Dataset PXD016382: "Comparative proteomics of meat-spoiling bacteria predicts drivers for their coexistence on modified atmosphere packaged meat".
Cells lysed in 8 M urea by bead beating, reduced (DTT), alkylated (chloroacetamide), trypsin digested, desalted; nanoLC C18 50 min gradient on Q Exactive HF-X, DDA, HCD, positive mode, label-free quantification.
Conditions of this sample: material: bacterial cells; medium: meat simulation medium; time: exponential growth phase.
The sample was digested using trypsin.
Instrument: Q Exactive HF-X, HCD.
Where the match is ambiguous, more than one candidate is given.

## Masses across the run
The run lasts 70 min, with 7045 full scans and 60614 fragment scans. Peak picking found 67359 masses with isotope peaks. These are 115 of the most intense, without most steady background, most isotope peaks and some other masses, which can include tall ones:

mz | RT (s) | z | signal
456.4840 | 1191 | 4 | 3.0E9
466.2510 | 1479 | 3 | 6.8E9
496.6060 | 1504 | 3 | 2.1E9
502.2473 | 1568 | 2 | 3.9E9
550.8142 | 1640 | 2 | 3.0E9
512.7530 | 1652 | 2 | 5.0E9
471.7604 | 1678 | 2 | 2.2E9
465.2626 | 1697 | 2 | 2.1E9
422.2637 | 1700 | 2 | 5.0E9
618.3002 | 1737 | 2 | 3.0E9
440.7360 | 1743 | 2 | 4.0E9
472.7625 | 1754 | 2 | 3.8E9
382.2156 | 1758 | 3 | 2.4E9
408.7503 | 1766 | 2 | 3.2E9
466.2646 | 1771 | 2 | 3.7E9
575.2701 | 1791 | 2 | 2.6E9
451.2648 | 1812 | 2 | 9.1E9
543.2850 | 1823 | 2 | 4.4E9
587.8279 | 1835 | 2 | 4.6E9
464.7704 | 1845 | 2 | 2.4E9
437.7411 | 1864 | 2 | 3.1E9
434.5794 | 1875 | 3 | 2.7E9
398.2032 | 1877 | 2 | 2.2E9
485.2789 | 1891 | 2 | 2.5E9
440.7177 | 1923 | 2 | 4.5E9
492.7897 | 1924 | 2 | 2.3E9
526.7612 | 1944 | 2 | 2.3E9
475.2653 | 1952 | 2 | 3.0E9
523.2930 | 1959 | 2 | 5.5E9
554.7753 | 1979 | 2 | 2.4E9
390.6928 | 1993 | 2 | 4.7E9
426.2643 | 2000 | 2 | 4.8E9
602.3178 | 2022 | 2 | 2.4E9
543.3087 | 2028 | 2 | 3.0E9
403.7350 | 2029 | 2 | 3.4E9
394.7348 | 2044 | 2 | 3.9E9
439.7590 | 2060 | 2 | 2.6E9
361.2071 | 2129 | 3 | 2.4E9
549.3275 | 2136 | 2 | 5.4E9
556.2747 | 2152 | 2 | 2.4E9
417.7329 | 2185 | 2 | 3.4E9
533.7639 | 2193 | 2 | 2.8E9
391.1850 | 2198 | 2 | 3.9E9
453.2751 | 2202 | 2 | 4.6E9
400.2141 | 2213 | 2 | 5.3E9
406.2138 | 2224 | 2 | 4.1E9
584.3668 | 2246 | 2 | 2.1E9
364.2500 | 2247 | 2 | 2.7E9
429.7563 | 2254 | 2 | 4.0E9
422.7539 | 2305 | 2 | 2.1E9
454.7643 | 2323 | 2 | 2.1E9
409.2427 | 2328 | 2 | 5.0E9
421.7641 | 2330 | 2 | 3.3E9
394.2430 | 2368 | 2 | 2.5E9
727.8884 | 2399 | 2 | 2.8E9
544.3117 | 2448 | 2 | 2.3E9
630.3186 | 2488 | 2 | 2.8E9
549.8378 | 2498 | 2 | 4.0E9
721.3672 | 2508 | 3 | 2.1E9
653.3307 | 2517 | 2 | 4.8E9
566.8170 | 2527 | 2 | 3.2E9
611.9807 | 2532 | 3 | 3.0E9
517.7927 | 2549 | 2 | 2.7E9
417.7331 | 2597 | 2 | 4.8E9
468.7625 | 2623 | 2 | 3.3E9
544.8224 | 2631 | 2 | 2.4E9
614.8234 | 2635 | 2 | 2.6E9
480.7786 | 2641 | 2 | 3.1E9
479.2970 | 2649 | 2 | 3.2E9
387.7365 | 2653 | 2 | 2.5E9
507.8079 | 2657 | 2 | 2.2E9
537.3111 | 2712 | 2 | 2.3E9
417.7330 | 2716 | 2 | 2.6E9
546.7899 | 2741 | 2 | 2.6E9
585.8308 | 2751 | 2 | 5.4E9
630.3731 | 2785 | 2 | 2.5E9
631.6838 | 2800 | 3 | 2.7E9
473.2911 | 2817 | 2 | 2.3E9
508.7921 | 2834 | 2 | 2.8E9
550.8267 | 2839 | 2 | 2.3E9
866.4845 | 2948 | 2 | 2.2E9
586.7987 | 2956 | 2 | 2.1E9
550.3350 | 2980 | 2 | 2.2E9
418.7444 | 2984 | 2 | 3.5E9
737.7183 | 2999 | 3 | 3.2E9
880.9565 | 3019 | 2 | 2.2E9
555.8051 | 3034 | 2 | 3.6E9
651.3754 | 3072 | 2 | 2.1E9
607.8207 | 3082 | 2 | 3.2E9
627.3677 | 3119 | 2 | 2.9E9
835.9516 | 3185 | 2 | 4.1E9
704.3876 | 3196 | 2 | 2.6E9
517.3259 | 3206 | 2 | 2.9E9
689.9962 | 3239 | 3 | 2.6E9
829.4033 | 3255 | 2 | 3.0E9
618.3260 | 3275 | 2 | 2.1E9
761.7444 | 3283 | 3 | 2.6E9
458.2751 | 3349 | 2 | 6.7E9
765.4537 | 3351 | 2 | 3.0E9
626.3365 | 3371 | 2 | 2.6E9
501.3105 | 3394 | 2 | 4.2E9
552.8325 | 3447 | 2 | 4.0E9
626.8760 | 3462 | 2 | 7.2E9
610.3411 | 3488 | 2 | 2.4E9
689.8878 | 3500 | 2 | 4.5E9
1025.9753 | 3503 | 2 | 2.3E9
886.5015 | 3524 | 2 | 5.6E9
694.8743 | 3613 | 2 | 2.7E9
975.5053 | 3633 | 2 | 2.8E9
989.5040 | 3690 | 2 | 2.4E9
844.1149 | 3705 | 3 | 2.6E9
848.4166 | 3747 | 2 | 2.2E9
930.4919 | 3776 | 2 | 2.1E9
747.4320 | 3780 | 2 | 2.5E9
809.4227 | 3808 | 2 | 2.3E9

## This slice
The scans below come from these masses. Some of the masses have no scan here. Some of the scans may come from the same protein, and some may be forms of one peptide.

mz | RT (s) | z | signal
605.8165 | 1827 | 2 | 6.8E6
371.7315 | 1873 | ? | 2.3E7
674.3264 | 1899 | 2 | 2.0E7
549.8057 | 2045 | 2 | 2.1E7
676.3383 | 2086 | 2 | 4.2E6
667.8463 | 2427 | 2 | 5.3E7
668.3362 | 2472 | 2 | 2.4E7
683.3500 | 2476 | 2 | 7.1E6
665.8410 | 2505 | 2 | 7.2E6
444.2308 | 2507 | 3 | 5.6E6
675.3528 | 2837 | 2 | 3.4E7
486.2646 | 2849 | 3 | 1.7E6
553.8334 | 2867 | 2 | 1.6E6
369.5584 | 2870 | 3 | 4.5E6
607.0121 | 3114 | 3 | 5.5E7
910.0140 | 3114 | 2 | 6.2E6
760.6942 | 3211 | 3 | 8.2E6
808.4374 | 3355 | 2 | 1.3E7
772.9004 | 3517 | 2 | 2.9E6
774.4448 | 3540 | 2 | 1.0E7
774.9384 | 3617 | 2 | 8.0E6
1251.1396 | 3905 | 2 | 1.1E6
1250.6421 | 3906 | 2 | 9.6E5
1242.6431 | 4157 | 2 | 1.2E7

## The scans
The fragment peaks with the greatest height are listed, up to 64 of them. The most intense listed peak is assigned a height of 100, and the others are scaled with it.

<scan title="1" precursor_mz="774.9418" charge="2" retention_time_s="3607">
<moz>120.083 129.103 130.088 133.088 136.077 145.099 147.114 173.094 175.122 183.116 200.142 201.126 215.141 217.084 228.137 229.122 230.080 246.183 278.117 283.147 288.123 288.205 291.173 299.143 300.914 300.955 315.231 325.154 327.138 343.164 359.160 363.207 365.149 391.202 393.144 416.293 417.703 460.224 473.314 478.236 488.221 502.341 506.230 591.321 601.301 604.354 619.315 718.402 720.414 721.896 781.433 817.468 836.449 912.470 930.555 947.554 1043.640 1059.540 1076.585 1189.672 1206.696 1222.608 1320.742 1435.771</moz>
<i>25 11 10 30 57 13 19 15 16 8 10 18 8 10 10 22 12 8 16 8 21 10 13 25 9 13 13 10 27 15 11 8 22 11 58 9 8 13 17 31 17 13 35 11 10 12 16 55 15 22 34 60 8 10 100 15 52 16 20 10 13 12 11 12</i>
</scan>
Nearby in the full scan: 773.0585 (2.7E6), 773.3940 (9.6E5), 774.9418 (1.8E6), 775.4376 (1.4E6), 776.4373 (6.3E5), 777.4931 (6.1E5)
Candidate peptides:
1. IN[Deamidated]GGYILVNMGGLVK (0.99)
Source protein: LCP family protein (KIJ12_02050, A0A9Q3XSE9)
Annotation: y9 930.555, y8 817.468, internal-N[Deamidated]GGY 393.144, Y immonium 136.077, y7 718.402, y10 1043.640, b5 506.230, a5 478.236, b2 229.122, y1 147.114, a2 201.126, b5-H2O 488.221, y5 473.314, internal-GGY 278.117, b10-NH3 1059.540, b6 619.315, b4 343.164, y11 1206.696, internal-N[Deamidated]GG 230.080, y14 1435.771, y6 604.354, y13 1320.742, internal-GGYI 391.202, y1-H2O 129.103, a6 591.321, y11-NH3 1189.672, y1-NH3 130.088, b4-H2O 325.154, b6-H2O 601.301, internal-GGL 228.137, y4 416.293, y2 246.183

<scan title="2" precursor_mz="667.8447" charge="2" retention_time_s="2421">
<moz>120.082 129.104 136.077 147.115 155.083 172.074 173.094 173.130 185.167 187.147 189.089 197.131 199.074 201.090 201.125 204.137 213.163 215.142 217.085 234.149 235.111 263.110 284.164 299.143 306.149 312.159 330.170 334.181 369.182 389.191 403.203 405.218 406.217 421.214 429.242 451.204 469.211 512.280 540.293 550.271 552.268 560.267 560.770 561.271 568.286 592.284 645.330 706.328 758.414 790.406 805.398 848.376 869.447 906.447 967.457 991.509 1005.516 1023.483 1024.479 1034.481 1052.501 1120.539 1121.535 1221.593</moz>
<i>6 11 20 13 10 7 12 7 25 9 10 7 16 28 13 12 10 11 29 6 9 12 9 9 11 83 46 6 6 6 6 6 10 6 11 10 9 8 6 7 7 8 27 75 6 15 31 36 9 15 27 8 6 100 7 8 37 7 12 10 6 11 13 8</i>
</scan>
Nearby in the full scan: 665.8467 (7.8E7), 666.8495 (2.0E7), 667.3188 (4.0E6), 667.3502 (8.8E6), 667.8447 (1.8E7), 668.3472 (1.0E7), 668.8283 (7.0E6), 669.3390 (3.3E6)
Candidate peptides:
1. DTLVTVNGEQMK (0.99)
Source protein: LCP family protein (KIJ12_02050, A0A9Q3XSE9)
Annotation: y8 906.447, b3-H2O 312.159, b3 330.170, y9 1005.516, y6 706.328, b2 217.085, y7 805.398, internal-LV-CO 185.167, b2-H2O 199.074, y5 592.284, y1 147.115, internal-VT 201.125, internal-TL 215.142, b4 429.242, y1-H2O 129.104, y3 406.217, internal-LV 213.163, a2 189.089, internal-TL-CO 187.147, b5-H2O 512.280, internal-NG 172.074, internal-VT-CO 173.130, internal-TL-H2O 197.131, y7++ 403.203, y3-NH3 389.191

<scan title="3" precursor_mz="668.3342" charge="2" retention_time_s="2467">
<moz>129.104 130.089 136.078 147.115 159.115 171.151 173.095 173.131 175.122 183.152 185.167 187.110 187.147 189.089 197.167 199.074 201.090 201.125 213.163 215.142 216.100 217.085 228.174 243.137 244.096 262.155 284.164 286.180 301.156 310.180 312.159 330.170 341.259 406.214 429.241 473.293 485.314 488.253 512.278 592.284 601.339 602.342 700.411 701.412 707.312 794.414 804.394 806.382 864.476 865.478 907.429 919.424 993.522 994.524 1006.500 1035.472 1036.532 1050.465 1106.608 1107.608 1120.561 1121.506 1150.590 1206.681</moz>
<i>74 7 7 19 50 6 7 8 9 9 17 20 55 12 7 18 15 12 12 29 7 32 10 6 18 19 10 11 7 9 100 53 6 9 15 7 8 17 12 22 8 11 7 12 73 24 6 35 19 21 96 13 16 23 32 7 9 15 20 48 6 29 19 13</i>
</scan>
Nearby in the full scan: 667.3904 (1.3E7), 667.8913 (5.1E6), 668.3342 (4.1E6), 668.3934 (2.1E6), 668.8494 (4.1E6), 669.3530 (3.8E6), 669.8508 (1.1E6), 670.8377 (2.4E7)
Relative to scan 2, the neutral mass is about 0.98 Da heavier. Shared peaks include that scan's b2, b3, b4, y1, y3 and y5. Moved by the same mass: that scan's y6 to 707.312, y7 to 806.382, y8 to 907.429, y9 to 1006.500.
Candidate peptides:
1. DTLVTVN[Deamidated]GEQMK (0.99)
Source protein: LCP family protein (KIJ12_02050, A0A9Q3XSE9)
Annotation: b3-H2O 312.159, y8 907.429, y1-H2O 129.104, y6 707.312, b3 330.170, y7 806.382, y9 1006.500, b2 217.085, y5 592.284, y1 147.115, b2-H2O 199.074, b4 429.241, b5-H2O 512.278, a2 189.089, y3 406.214, y1-NH3 130.089

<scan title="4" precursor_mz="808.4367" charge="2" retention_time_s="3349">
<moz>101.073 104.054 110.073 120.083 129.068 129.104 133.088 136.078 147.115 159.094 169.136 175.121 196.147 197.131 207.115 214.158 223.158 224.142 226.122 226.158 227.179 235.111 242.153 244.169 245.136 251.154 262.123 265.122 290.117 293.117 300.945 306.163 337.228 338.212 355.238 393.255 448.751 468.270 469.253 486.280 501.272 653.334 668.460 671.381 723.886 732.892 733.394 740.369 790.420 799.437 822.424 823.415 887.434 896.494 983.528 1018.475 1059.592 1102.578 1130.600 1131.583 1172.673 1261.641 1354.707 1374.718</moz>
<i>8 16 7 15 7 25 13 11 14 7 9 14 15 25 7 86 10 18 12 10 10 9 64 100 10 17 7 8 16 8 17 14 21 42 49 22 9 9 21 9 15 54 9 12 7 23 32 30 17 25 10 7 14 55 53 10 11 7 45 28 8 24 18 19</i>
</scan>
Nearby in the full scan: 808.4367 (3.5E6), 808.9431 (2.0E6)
Candidate peptides:
1. QILMFSPQGLAADPK (0.99)
Source protein: Sucrose-6-phosphate hydrolase (C122C_0333, A0ABM9V1S7)
Annotation: y2 244.169, a2 214.158, b2 242.153, y9 896.494, y10 983.528, b3 355.238, y11 1130.600, b3-NH3 338.212, y8 799.437, y1-H2O 129.104, y12 1261.641, b3-H2O 337.228, b4-NH3 469.253, y13 1374.718, b2-H2O 224.142, b13-H2O 1354.707, M immonium 104.054, y5 501.272, F immonium 120.083, y1 147.115, y7 671.381, internal-PQ 226.122, internal-LM 245.136, y2-H2O 226.158, internal-IL 227.179, internal-FS 235.111, y9++ 448.751, b4-H2O 468.270, b4 486.280, a1 101.073, internal-FS-CO 207.115

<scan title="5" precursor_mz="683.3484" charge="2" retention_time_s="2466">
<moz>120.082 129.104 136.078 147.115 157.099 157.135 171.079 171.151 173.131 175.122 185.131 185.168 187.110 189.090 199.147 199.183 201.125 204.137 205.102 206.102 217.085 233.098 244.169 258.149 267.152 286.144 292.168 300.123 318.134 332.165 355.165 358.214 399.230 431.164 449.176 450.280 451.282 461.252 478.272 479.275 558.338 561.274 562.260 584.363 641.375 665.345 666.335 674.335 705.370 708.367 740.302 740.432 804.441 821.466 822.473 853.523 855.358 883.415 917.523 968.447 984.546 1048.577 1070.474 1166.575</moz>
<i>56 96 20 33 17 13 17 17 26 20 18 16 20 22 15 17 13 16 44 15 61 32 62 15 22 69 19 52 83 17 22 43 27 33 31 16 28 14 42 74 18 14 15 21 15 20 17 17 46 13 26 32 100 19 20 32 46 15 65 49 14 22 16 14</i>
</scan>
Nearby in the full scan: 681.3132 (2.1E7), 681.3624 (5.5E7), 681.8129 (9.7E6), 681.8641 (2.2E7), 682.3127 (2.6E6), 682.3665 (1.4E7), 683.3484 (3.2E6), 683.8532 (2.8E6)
Candidate peptides:
1. TDTMIVM[Oxidation]TVNPK (0.99)
Source protein: LCP family protein (KIJ12_02050, A0A9Q3XSE9)
Annotation: y7 804.441, y1-H2O 129.104, b3 318.134, y8 917.523, y2 244.169, b2 217.085, b3-H2O 300.123, y6 705.370, y3 358.214, b4-H2O 431.164, y1 147.115, y8-CH4SO 853.523, b4 449.176, a2 189.090, y9 1048.577, y5 558.338, b5 562.260, internal-IVM[Oxidation]T 461.252

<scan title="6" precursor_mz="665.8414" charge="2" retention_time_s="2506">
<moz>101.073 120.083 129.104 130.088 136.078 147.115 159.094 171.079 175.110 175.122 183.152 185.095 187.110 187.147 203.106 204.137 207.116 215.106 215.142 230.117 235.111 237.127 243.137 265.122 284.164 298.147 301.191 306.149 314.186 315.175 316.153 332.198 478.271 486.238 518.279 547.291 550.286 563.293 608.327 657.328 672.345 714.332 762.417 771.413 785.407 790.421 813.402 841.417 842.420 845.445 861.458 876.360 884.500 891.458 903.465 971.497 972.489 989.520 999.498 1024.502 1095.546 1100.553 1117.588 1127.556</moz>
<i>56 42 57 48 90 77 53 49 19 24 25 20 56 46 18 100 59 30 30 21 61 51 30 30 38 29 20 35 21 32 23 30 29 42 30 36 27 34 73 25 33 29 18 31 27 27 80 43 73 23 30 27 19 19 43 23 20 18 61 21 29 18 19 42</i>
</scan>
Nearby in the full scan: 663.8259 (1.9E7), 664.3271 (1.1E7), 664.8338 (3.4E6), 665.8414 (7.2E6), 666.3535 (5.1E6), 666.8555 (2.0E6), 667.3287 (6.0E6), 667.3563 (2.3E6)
Candidate peptides:
1. DVRDPMVWQGK (0.99)
Source protein: Sucrose-6-phosphate hydrolase (C122C_0333, A0ABM9V1S7)
Annotation: y2 204.137, b7 813.402, y1 147.115, y10++ 608.327, y1-H2O 129.104, Q immonium 101.073, a2 187.110, W immonium 159.094, y1-NH3 130.088, b4 486.238, b9 1127.556, y4 518.279, y3 332.198, b2 215.106, b6 714.332, a7 785.407, precursor-NH3++ 657.328, y7 845.445, y3-H2O 314.186

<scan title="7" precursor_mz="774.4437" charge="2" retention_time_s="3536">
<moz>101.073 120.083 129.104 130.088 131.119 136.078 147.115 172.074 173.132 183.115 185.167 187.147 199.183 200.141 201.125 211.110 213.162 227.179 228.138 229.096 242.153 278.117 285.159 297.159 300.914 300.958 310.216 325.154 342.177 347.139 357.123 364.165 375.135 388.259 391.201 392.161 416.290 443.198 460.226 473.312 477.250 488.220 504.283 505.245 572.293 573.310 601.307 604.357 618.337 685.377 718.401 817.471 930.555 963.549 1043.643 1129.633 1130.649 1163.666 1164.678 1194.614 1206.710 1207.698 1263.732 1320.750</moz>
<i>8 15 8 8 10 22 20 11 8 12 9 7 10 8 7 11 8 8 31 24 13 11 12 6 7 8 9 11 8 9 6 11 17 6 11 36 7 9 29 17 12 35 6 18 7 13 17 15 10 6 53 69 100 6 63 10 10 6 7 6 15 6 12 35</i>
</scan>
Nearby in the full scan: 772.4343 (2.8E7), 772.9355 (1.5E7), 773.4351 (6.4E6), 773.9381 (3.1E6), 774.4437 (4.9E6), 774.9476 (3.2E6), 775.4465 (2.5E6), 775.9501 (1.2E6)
Compared with scan 1, the neutral mass is about 1.00 Da lighter. The peaks in common include that scan's y5, y6, y7, y8, y9, y10, y11 and y13. Shifted by that mass: that scan's b4 to 342.177, b5 to 505.245.
Candidate peptides:
1. INGGYILVNMGGLVK (0.98)
Source protein: LCP family protein (KIJ12_02050, A0A9Q3XSE9)
Annotation: y9 930.555, y8 817.471, y10 1043.643, y7 718.401, internal-NGGY 392.161, b5-NH3 488.220, y13 1320.750, b2 228.138, internal-NGG 229.096, Y immonium 136.078, y1 147.115, b5 505.245, y5 473.312, b6-NH3 601.307, y6 604.357, y11 1206.710, y12 1263.732, a5 477.250, b3 285.159, b4-NH3 325.154, internal-GGY 278.117, b2-NH3 211.110, internal-NG 172.074, internal-GGYI 391.201, b6 618.337, internal-IL-CO 199.183, internal-LV-CO 185.167, b4 342.177, y1-NH3 130.088, a2 200.141, internal-LV 213.162, y1-H2O 129.104, internal-IL 227.179, y4 416.290

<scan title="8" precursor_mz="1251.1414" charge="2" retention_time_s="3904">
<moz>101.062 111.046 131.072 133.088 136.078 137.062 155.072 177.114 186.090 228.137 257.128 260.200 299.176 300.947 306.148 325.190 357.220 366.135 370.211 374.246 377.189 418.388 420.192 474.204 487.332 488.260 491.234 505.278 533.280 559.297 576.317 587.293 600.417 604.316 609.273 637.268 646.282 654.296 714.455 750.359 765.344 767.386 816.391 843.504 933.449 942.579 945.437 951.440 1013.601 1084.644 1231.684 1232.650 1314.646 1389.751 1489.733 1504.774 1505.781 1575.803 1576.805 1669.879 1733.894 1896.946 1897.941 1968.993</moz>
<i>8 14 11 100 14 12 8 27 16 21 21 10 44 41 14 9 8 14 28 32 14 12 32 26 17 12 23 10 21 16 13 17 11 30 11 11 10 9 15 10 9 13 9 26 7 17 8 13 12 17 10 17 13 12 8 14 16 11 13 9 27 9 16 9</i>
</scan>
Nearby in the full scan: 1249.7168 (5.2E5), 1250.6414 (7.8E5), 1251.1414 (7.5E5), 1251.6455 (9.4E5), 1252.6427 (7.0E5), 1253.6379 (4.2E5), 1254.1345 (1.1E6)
Candidate peptides:
1. INAAYAYGTADSAM[Oxidation]AAVENLLNIK as its M+1 isotope (0.90)
Source protein: a variant or close relative of LCP family protein (KIJ12_02050, A0A9Q3XSE9)
Annotation: b3 299.176, y3 374.246, internal-NAAY 420.192, b6 604.316, b4 370.211, y17 1733.894, y7 843.504, b5 533.280, internal-NAA 257.128, b2 228.137, y8 942.579, y4 487.332, b6-NH3 587.293, y10 1084.644, internal-NA 186.090, y18 13C 1897.941, y14 13C 1505.781, y6 714.455, y14 1504.774, Y immonium 136.078, internal-AAY 306.148, internal-AAYA 377.189, y15 13C 1576.805, a6 576.317, b7 767.386, y13 1389.751, y9 1013.601, y15 1575.803, y5 600.417, b7-NH3 750.359, y11 1231.684, y2 260.200, y18 1896.946, y3-NH3 357.220

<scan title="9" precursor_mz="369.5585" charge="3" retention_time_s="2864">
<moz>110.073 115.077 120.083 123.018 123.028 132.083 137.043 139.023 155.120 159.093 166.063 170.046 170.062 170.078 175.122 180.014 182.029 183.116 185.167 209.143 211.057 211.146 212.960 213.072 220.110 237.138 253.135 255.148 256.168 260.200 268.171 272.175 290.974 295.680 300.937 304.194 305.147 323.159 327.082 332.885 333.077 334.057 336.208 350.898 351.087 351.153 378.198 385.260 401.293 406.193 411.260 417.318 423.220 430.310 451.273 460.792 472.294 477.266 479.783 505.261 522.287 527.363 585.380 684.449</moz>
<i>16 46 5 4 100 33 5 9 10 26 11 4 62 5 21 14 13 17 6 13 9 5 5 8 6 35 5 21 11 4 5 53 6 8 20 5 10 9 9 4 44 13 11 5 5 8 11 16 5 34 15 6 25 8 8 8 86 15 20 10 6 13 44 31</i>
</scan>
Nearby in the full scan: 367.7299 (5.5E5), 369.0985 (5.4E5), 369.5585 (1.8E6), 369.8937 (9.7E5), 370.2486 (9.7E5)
Candidate peptides:
1. WVHVLSLPR (0.99)
Source protein: Sucrose-6-phosphate hydrolase (C122C_0333, A0ABM9V1S7)
Annotation: y4 472.294, y2 272.175, y5 585.380, y6 684.449, W immonium 159.093, b3 423.220, y1 175.122, y2-NH3 255.148, y3 385.260, H immonium 110.073, y7++ 411.260, internal-VHV 336.208, y8++ 460.792, b4 522.287

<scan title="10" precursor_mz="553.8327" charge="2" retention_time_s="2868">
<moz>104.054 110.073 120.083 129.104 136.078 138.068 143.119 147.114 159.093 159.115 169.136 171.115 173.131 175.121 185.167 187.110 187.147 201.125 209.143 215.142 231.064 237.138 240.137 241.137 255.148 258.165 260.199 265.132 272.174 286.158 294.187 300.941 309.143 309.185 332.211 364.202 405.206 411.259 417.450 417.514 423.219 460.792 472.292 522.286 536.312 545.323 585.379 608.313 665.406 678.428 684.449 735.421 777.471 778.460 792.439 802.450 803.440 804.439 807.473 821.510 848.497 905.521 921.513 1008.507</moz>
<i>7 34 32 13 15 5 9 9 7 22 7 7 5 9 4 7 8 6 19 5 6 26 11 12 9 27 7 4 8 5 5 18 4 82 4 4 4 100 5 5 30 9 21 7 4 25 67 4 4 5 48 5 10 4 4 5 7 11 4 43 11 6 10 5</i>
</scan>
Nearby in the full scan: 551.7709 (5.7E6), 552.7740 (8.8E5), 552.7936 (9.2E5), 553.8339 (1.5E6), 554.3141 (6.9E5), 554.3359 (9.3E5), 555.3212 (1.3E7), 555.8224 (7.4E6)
The same neutral mass as scan 9, in a different charge state and at about the same time. The peaks in common include that scan's b4, y1, y2, y4, y5, y6, y7++ and y8++.
Candidate peptides:
1. WVHVLSLPR (0.99)
Source protein: Sucrose-6-phosphate hydrolase (C122C_0333, A0ABM9V1S7)
Annotation: y7++ 411.259, b5-H2O++ 309.185, y5 585.379, y6 684.449, y7 821.510, H immonium 110.073, b3 423.219, a2 258.165, internal-VH 237.138, precursor-NH3++ 545.323, y4 472.292, internal-VH-CO 209.143, y1 175.121, y8++ 460.792, y2-NH3 255.148, y2 272.174, W immonium 159.093, b4 522.286, internal-LS 201.125, internal-LS-CO 173.131, b2 286.158, b3-H2O 405.206

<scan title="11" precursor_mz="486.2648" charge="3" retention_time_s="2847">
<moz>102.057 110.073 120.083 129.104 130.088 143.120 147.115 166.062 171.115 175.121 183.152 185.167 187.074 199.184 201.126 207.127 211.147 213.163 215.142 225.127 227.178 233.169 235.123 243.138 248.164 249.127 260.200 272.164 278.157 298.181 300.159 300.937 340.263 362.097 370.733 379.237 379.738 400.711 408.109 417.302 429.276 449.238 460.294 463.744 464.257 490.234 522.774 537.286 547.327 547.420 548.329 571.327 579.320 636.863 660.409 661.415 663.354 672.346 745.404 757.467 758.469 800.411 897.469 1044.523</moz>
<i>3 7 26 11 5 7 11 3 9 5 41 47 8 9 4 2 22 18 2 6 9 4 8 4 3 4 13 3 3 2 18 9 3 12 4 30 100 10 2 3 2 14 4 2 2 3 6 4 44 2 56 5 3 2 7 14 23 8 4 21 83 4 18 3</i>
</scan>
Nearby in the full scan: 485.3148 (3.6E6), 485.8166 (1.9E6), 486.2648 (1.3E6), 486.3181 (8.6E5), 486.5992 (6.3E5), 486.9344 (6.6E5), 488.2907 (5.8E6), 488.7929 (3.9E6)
Candidate peptides:
1. LGELFPHPNGFTK (0.99)
Source protein: Sucrose-6-phosphate hydrolase (C122C_0333, A0ABM9V1S7)
Annotation: F immonium 120.083, y6 663.354, y8 897.469, b3 300.159, y8++ 449.238, y1 147.115, y1-H2O 129.104, y7++ 400.711, b2 171.115, y12++ 672.346, H immonium 110.073, a2 143.120, y9++ 522.774, y1-NH3 130.088, y7 800.411, y2 248.164, E immonium 102.057, y10++ 579.320, a3 272.164

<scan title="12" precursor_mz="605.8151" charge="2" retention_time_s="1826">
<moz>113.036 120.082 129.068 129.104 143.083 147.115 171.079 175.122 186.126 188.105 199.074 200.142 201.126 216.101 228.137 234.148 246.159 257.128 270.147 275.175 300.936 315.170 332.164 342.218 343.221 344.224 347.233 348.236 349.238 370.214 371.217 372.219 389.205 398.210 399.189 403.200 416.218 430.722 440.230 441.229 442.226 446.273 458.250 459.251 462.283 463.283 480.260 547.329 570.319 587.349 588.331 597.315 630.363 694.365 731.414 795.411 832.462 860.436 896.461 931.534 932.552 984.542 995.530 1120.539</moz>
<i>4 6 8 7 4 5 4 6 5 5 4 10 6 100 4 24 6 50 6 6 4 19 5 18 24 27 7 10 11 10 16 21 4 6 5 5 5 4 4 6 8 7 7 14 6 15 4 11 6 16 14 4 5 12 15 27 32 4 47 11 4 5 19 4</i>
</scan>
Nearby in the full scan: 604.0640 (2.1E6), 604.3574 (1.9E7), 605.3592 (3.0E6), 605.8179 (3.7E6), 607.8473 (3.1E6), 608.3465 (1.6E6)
Candidate peptides:
1. TNVTTM[Oxidation]TSIAR (0.99)
Source protein: LCP family protein (KIJ12_02050, A0A9Q3XSE9)
Annotation: b2 216.101, y8 896.461, y8-CH4SO 832.462, y7 795.411, b3 315.170, y9 995.530, y3-NH3 342.218, y7-CH4SO 731.414, y6 694.365, y5 547.329, y9-CH4SO 931.534, y4 446.273, y1 175.122, y2 246.159, y7++ 398.210, a2 188.105, y6-CH4SO 630.363, b4 416.218, b4-NH3 399.189, b2-NH3 199.074, y7-H2O++ 389.205

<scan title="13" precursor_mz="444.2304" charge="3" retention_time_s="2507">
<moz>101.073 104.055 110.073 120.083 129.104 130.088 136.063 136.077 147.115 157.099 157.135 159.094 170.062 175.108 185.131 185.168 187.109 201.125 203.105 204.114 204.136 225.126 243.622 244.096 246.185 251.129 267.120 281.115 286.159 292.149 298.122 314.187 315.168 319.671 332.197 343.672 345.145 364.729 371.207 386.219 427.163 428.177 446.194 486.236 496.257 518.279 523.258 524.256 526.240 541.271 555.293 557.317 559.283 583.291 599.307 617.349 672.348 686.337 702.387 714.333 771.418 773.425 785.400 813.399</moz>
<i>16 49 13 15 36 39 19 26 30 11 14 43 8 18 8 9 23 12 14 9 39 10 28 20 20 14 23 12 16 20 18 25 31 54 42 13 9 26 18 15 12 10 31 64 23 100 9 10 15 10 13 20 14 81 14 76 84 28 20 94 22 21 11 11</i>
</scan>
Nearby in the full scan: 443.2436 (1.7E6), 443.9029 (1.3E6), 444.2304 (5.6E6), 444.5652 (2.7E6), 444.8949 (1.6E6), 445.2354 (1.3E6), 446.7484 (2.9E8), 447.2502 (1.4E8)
The same neutral mass as scan 6, in a different charge state and at about the same time. Shared peaks include that scan's b4, b6, b7, y1, y2, y3 and y4.
Candidate peptides:
1. DVRDPMVWQGK (0.99)
Source protein: Sucrose-6-phosphate hydrolase (C122C_0333, A0ABM9V1S7)
Annotation: y4 518.279, b6 714.333, b5 583.291, y5 617.349, b4 486.236, M immonium 104.055, W immonium 159.094, y3 332.197, y2 204.136, y1-NH3 130.088, y1-H2O 129.104, y3-NH3 315.168, y1 147.115, b4++ 243.622, a6 686.337, y3-H2O 314.187, a2 187.109, b5++ 292.149, b3 371.207, internal-VW 286.159, Q immonium 101.073, y4-NH3++ 251.129, a5 555.293, b7 813.399

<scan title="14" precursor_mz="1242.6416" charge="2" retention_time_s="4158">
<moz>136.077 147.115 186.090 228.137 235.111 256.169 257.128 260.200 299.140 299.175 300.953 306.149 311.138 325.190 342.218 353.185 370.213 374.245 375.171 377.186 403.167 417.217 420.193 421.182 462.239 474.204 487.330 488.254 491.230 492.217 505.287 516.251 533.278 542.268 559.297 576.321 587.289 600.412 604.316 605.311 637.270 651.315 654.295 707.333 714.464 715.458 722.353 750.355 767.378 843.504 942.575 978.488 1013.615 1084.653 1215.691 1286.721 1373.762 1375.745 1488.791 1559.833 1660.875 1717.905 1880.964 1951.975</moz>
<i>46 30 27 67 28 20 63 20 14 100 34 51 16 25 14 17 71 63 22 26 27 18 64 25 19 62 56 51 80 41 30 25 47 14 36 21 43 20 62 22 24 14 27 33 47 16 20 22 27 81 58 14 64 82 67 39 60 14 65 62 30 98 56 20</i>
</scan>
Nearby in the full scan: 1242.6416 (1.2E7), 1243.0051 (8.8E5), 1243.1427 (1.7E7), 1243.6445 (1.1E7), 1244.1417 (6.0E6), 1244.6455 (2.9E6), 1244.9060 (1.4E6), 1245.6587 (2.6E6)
Candidate peptides:
1. INAAYAYGTADSAMAAVENLLNIK (0.99)
Source protein: a variant or close relative of LCP family protein (KIJ12_02050, A0A9Q3XSE9)
Annotation: b3 299.175, y17 1717.905, y10 1084.653, y7 843.504, b4 370.213, y11 1215.691, b2 228.137, y14 1488.791, y9 1013.615, internal-NAAY 420.193, y3 374.245, internal-NAA 257.128, y15 1559.833, b6 604.316, y13 1373.762, y8 942.575, y4 487.330, y18 1880.964, internal-AAY 306.149, y6 714.464, b5 533.278, Y immonium 136.077, b6-NH3 587.289, y12 1286.721, y16 1660.875, y1 147.115, a5 505.287, internal-AY 235.111, internal-NA 186.090, b7 767.378, internal-AAYA 377.186, b5-NH3 516.251, b7-NH3 750.355, a6 576.321, y2 260.200, y5 600.412, b4-NH3 353.185, b10-H2O 978.488, a4 342.218

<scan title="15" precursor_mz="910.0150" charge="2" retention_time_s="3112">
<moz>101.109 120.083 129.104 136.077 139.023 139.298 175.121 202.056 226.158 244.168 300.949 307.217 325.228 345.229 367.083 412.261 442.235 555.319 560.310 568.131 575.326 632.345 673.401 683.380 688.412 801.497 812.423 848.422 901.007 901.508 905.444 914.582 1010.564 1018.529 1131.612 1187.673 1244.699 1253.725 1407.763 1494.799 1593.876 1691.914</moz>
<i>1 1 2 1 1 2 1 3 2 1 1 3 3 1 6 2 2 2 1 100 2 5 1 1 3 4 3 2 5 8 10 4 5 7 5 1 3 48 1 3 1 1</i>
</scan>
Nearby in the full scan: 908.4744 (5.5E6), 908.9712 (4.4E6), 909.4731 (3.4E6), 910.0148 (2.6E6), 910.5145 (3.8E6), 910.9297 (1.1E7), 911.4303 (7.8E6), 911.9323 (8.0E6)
Candidate peptides:
1. KPVSYLLLGTDTGELGR (0.99)
Source protein: LCP family protein (KIJ12_02050, A0A9Q3XSE9)
Annotation: y9 905.444, precursor-NH3++ 901.508, y10 1018.529, y11 1131.612, precursor-H2O++ 901.007, y6 632.345, b8 914.582, b7 801.497, b3 325.228, b6 688.412, b3-H2O 307.217, y12 1244.699, y14 1494.799, b5 575.326, b2 226.158, y8 848.422, b4 412.261, y3 345.229, a1 101.109, y13 1407.763, Y immonium 136.077, y1 175.121, y15 1593.876, internal-PVSYLL 673.401, b11 1187.673

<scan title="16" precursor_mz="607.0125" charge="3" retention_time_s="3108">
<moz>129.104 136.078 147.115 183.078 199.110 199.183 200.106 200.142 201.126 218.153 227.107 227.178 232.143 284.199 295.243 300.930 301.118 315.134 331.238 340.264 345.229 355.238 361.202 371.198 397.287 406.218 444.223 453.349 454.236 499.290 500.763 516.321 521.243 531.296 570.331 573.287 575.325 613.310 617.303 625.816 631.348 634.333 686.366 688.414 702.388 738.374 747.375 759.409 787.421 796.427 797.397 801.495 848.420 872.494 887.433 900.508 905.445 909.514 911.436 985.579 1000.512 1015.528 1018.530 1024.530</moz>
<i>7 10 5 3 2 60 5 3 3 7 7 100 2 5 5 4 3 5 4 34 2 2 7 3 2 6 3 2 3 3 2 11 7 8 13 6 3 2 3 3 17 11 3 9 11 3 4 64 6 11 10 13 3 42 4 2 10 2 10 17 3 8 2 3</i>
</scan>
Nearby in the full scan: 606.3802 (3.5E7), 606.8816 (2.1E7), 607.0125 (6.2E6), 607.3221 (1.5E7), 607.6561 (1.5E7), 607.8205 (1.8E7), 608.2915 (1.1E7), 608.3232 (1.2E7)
Same neutral mass as scan 15, at another charge and at about the same time. The peaks in common include that scan's b5, b6, b7, y3, y8, y9 and y10.
Candidate peptides:
1. KPVSYLLLGTDTGELGR (0.90)
Source protein: LCP family protein (KIJ12_02050, A0A9Q3XSE9)
Annotation: b7 801.495, y9 905.445, Y immonium 136.078, b6 688.414, y5 531.296, y7 747.375, y9-H2O 887.433, y9-H2O++ 444.223, b5 575.325, y8 848.420, y10-H2O 1000.512, y10 1018.530, y3 345.229, y2 232.143, y10-H2O++ 500.763
Probable second peptide in the scan: AKAEGIPEINYLDGMAK [z=3] - y1 147.115, b2 200.142, y2 218.153, y4 406.218, y5 521.243, b6 570.331, y6 634.333, b8 796.427, y7 797.397, b9 909.514, y8 911.436, y9 1024.530

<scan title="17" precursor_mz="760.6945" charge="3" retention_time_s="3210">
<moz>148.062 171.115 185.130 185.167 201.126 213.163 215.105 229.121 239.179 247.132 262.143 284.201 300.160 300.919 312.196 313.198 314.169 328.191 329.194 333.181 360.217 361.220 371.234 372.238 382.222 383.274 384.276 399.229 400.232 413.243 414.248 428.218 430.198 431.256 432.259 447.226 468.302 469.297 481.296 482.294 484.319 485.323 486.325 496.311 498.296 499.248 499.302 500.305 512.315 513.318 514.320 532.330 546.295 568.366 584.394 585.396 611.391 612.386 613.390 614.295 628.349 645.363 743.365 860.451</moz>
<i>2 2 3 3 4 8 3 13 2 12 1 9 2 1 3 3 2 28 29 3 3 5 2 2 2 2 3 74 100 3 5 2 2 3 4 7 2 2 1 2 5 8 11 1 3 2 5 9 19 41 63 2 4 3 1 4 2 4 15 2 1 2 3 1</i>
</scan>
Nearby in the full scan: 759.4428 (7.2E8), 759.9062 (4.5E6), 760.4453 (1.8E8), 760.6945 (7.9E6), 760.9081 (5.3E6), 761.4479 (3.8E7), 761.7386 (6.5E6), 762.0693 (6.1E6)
Candidate peptides:
1. EVDHGFEFYAPQTMIAPDGR (0.50)
Source protein: Sucrose-6-phosphate hydrolase (C122C_0333, A0ABM9V1S7), if the peptide is right
Annotation: b2 229.121, a2 201.126, y6 628.349

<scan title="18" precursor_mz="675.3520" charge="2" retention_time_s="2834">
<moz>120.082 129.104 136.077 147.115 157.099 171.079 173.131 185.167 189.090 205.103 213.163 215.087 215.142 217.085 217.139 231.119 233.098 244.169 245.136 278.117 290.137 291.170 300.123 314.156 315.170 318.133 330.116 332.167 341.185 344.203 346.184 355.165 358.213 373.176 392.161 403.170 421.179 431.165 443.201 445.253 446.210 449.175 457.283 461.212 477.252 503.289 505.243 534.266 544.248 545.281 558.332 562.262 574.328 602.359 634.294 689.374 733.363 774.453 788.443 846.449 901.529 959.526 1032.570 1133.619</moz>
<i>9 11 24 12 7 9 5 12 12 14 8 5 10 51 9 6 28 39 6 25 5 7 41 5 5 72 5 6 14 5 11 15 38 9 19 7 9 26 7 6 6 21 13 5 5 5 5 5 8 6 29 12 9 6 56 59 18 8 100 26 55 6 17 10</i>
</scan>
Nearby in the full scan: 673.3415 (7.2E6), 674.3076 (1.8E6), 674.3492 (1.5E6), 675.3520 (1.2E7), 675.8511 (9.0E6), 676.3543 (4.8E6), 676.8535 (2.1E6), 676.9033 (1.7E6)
Relative to scan 5, this peptide measures about 15.99 Da lighter. Recurring here: that scan's b2, b3, b4, b5, y1, y2, y3 and y5. Shifted by that mass: scan 5's y6 to 689.374, y7 to 788.443, y8 to 901.529, y9 to 1032.570.
Candidate peptides:
1. TDTMIVMTVNPK (0.99)
Source protein: LCP family protein (KIJ12_02050, A0A9Q3XSE9)
Annotation: y7 788.443, b3 318.133, y6 689.374, y8 901.529, b2 217.085, b3-H2O 300.123, y2 244.169, y3 358.213, y5 558.332, internal-TM 233.098, b4-H2O 431.165, b4 449.175, y9 1032.570, internal-TM-CO 205.103, y3-NH3 341.185, y4 457.283, a2 189.090, y1 147.115, b5 562.262, internal-IV-CO 185.167, internal-TMI 346.184, y1-H2O 129.104, y10 1133.619, internal-MI-CO 217.139, a4 421.179, b5-H2O 544.248, internal-IV 213.163, internal-VM 231.119, internal-MTVN 446.210, internal-MI 245.136, internal-VMT 332.167, internal-TMIV 445.253, internal-MIV 344.203, a5 534.266, internal-TVN 315.170, a3 290.137, internal-VMT-H2O 314.156, internal-TM-H2O 215.087, internal-DTMI 461.212

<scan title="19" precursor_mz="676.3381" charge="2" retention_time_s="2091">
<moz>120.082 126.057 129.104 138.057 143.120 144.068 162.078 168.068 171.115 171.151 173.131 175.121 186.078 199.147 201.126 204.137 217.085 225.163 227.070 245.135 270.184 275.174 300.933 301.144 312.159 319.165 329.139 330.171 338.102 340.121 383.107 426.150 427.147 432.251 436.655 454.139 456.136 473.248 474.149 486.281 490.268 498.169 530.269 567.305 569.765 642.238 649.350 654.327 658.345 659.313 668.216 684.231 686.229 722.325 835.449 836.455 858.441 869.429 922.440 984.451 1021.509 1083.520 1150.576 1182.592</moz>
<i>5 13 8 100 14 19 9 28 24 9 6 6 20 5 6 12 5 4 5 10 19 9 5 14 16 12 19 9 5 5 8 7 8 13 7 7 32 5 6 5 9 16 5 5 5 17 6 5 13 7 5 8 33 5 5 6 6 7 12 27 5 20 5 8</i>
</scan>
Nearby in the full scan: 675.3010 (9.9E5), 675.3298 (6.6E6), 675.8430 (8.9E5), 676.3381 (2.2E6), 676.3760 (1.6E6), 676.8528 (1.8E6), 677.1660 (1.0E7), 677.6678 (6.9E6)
Candidate peptides:
1. DTLVTVNGEQM[Oxidation]K as its M+1 isotope (0.65)
Source protein: LCP family protein (KIJ12_02050, A0A9Q3XSE9), if the peptide is right
Annotation: b3-H2O 312.159, y8 922.440, b3 330.171, y1-H2O 129.104, y8-CH4SO 858.441, b2 217.085, y6 722.325, y9 1021.509

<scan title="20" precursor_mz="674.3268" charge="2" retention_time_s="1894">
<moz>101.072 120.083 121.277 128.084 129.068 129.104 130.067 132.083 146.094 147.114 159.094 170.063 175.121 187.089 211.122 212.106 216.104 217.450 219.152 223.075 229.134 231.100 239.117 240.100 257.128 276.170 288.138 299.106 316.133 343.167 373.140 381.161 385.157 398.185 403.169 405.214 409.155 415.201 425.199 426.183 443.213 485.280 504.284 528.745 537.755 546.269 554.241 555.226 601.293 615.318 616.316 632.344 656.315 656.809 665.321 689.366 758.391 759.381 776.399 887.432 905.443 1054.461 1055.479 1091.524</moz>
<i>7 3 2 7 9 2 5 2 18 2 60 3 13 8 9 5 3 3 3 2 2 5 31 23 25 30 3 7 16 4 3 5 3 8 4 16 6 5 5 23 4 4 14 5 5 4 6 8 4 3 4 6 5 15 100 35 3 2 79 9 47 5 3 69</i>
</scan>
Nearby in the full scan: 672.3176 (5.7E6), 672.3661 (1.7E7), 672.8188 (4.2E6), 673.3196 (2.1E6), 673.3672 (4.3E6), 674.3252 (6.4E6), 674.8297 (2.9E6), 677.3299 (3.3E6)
Candidate peptides:
1. QQWESGQVETR (0.99)
Source protein: Sucrose-6-phosphate hydrolase (C122C_0333, A0ABM9V1S7)
Annotation: precursor-H2O++ 665.321, y7 776.399, y9 1091.524, W immonium 159.094, y8 905.443, y6 689.366, b2-H2O 239.117, y2 276.170, b2 257.128, b2-NH3 240.100, b3-NH3 426.183, y3 405.214, internal-WE 316.133, y4 504.284, y1 175.121, y8-H2O 887.432, b4-NH3 555.226, a1 101.072, y5 632.344, b4-H2O 554.241, b3-H2O 425.199, internal-ET 231.100, y9-NH3++ 537.755, b3 443.213, internal-WES 403.169, y10-H2O++ 601.293, y9++ 546.269, y7-H2O 758.391, y5-NH3 615.318, internal-WE-CO 288.138, internal-WES-H2O 385.157, a2 229.134

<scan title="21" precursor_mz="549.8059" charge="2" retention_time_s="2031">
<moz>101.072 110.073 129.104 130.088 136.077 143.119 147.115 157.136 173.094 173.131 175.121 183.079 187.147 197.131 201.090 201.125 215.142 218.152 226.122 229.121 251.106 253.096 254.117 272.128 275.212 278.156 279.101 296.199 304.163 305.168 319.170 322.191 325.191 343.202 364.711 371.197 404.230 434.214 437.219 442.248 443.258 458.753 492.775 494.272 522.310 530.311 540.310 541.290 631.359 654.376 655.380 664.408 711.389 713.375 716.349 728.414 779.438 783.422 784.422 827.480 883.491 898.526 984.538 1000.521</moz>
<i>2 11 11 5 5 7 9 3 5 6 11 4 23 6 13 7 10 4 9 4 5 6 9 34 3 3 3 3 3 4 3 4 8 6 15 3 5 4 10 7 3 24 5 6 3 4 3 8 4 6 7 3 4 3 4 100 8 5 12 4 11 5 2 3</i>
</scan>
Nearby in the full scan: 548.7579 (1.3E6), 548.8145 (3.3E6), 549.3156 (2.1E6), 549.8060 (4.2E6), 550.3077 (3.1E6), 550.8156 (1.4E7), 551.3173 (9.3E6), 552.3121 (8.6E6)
Candidate peptides:
1. EAAVPTIQNR (0.99)
Source protein: Sucrose-6-phosphate hydrolase (C122C_0333, A0ABM9V1S7)
Annotation: y6 728.414, b3 272.128, y6++ 364.711, b2 201.090, y1 175.121, b3-H2O 254.117, precursor-NH3++ 541.290, a4 343.202, internal-VP 197.131, y8 898.526, a2 173.094, y5 631.359, y7 827.480, y4 530.311, b2-H2O 183.079, y6-NH3 711.389, b4 371.197, Q immonium 101.072
Probable second peptide in the scan: LTVEIHTQR [z=2] - b2 215.142, y3 404.230, b4 443.258, y5 654.376, y6 783.422

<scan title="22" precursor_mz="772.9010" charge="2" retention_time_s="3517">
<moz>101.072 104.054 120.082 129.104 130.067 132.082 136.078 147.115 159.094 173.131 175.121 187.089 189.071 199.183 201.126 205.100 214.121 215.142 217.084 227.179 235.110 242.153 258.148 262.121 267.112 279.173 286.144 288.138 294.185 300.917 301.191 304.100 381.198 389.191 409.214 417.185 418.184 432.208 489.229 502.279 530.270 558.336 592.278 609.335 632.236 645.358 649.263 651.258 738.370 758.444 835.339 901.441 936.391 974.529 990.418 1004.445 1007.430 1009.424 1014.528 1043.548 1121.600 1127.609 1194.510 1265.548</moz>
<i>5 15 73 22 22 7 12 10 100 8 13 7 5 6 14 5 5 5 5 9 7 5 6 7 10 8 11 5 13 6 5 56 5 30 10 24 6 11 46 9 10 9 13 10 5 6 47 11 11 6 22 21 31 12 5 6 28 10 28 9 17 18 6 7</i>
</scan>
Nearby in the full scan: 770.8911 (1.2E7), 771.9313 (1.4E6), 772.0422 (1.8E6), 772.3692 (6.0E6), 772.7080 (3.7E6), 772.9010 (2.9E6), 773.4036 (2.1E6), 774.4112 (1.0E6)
Candidate peptides:
1. MGDIIIYESIDFK as its M+1 isotope (0.99)
Source protein: Sucrose-6-phosphate hydrolase (C122C_0333, A0ABM9V1S7)
Annotation: F immonium 120.082, b3 304.100, a4 389.191, y8 1014.528, b4 417.185, y1-H2O 129.104, y7 901.441, y9 1127.609, M immonium 104.054, y2 294.185, Y immonium 136.078, internal-GDI 286.144, y6 738.370, y5 609.335, y3 409.214, y1 147.115, b5 530.270, a5 502.279, b2 189.071

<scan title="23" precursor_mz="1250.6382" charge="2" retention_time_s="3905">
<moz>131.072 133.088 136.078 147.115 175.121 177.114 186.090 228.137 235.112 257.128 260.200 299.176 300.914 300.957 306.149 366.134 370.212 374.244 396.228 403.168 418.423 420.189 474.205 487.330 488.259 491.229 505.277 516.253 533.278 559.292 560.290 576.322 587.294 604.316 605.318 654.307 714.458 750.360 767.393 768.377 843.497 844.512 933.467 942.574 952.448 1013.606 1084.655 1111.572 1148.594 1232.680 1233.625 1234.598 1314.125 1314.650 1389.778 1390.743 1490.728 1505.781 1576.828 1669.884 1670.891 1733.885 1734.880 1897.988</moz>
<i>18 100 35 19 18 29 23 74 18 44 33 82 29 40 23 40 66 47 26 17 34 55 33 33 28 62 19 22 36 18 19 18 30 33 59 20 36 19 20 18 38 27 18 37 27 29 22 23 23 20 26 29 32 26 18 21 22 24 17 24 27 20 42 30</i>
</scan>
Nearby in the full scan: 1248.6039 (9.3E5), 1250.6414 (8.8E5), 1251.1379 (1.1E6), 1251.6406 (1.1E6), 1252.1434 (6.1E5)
Against scan 14, the neutral mass is about 15.99 Da heavier. Recurring here: that scan's y2, y3, y4, y6, y7, y8, y9 and y10. Moved by the same mass: that scan's y17 to 1733.885.
Candidate peptides:
1. INAAYAYGTADSAM[Oxidation]AAVENLLNIK (0.99)
Source protein: a variant or close relative of LCP family protein (KIJ12_02050, A0A9Q3XSE9)
Annotation: b3 299.176, b2 228.137, b4 370.212, internal-NAAY 420.189, y3 374.244, internal-NAA 257.128, y17 13C 1734.880, y7 843.497, y8 942.574, y6 714.458, b5 533.278, Y immonium 136.078, b6 604.316, y4 487.330, y2 260.200, b6-NH3 587.294, y9 1013.606, internal-AAY 306.149, b5-NH3 516.253, y10 1084.655, y17 1733.885, y1 147.115, b7-NH3 750.360, a6 576.322

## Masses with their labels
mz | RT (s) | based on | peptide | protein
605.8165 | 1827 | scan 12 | TNVTTM[Oxidation]TSIAR | LCP family protein (A0A9Q3XSE9)
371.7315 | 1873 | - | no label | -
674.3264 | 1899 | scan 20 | QQWESGQVETR | Sucrose-6-phosphate hydrolase (A0ABM9V1S7)
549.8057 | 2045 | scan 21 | EAAVPTIQNR | Sucrose-6-phosphate hydrolase (A0ABM9V1S7)
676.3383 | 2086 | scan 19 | DTLVTVNGEQM[Oxidation]K as its M+1 isotope (uncertain) | LCP family protein (A0A9Q3XSE9), if the peptide is right
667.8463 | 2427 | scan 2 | DTLVTVNGEQMK | LCP family protein (A0A9Q3XSE9)
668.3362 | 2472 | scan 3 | DTLVTVN[Deamidated]GEQMK | LCP family protein (A0A9Q3XSE9)
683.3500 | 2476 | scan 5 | TDTMIVM[Oxidation]TVNPK | LCP family protein (A0A9Q3XSE9)
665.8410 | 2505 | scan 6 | DVRDPMVWQGK | Sucrose-6-phosphate hydrolase (A0ABM9V1S7)
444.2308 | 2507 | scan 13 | DVRDPMVWQGK | Sucrose-6-phosphate hydrolase (A0ABM9V1S7)
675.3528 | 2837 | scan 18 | TDTMIVMTVNPK | LCP family protein (A0A9Q3XSE9)
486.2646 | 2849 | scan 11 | LGELFPHPNGFTK | Sucrose-6-phosphate hydrolase (A0ABM9V1S7)
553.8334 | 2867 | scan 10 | WVHVLSLPR | Sucrose-6-phosphate hydrolase (A0ABM9V1S7)
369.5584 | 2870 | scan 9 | WVHVLSLPR | Sucrose-6-phosphate hydrolase (A0ABM9V1S7)
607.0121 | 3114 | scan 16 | KPVSYLLLGTDTGELGR | LCP family protein (A0A9Q3XSE9)
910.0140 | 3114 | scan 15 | KPVSYLLLGTDTGELGR | LCP family protein (A0A9Q3XSE9)
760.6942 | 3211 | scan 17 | EVDHGFEFYAPQTMIAPDGR (uncertain) | Sucrose-6-phosphate hydrolase (A0ABM9V1S7), if the peptide is right
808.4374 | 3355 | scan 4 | QILMFSPQGLAADPK | Sucrose-6-phosphate hydrolase (A0ABM9V1S7)
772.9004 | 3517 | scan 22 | MGDIIIYESIDFK as its M+1 isotope | Sucrose-6-phosphate hydrolase (A0ABM9V1S7)
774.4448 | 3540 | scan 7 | INGGYILVNMGGLVK | LCP family protein (A0A9Q3XSE9)
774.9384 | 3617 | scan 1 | IN[Deamidated]GGYILVNMGGLVK | LCP family protein (A0A9Q3XSE9)
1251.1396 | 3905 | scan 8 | INAAYAYGTADSAM[Oxidation]AAVENLLNIK as its M+1 isotope | a variant or close relative of LCP family protein (A0A9Q3XSE9)
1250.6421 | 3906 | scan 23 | INAAYAYGTADSAM[Oxidation]AAVENLLNIK | a variant or close relative of LCP family protein (A0A9Q3XSE9)
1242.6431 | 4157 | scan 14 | INAAYAYGTADSAMAAVENLLNIK | a variant or close relative of LCP family protein (A0A9Q3XSE9)

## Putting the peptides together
- Scans 1, 2, 3, 5, 7, 8, 12, 14, 15, 16, 18 and 23: 6 peptides of LCP family protein (KIJ12_02050, A0A9Q3XSE9) or of its close relatives. Scan 19 may belong here too.
- Scans 4, 6, 9, 10, 11, 13, 20, 21 and 22: 7 peptides of Sucrose-6-phosphate hydrolase (C122C_0333, A0ABM9V1S7). These scans cover residues 129-152, 168-180, 213-227, 293-302, 304-312 and 377-387 of its 421 residues. Scan 17 may belong here too.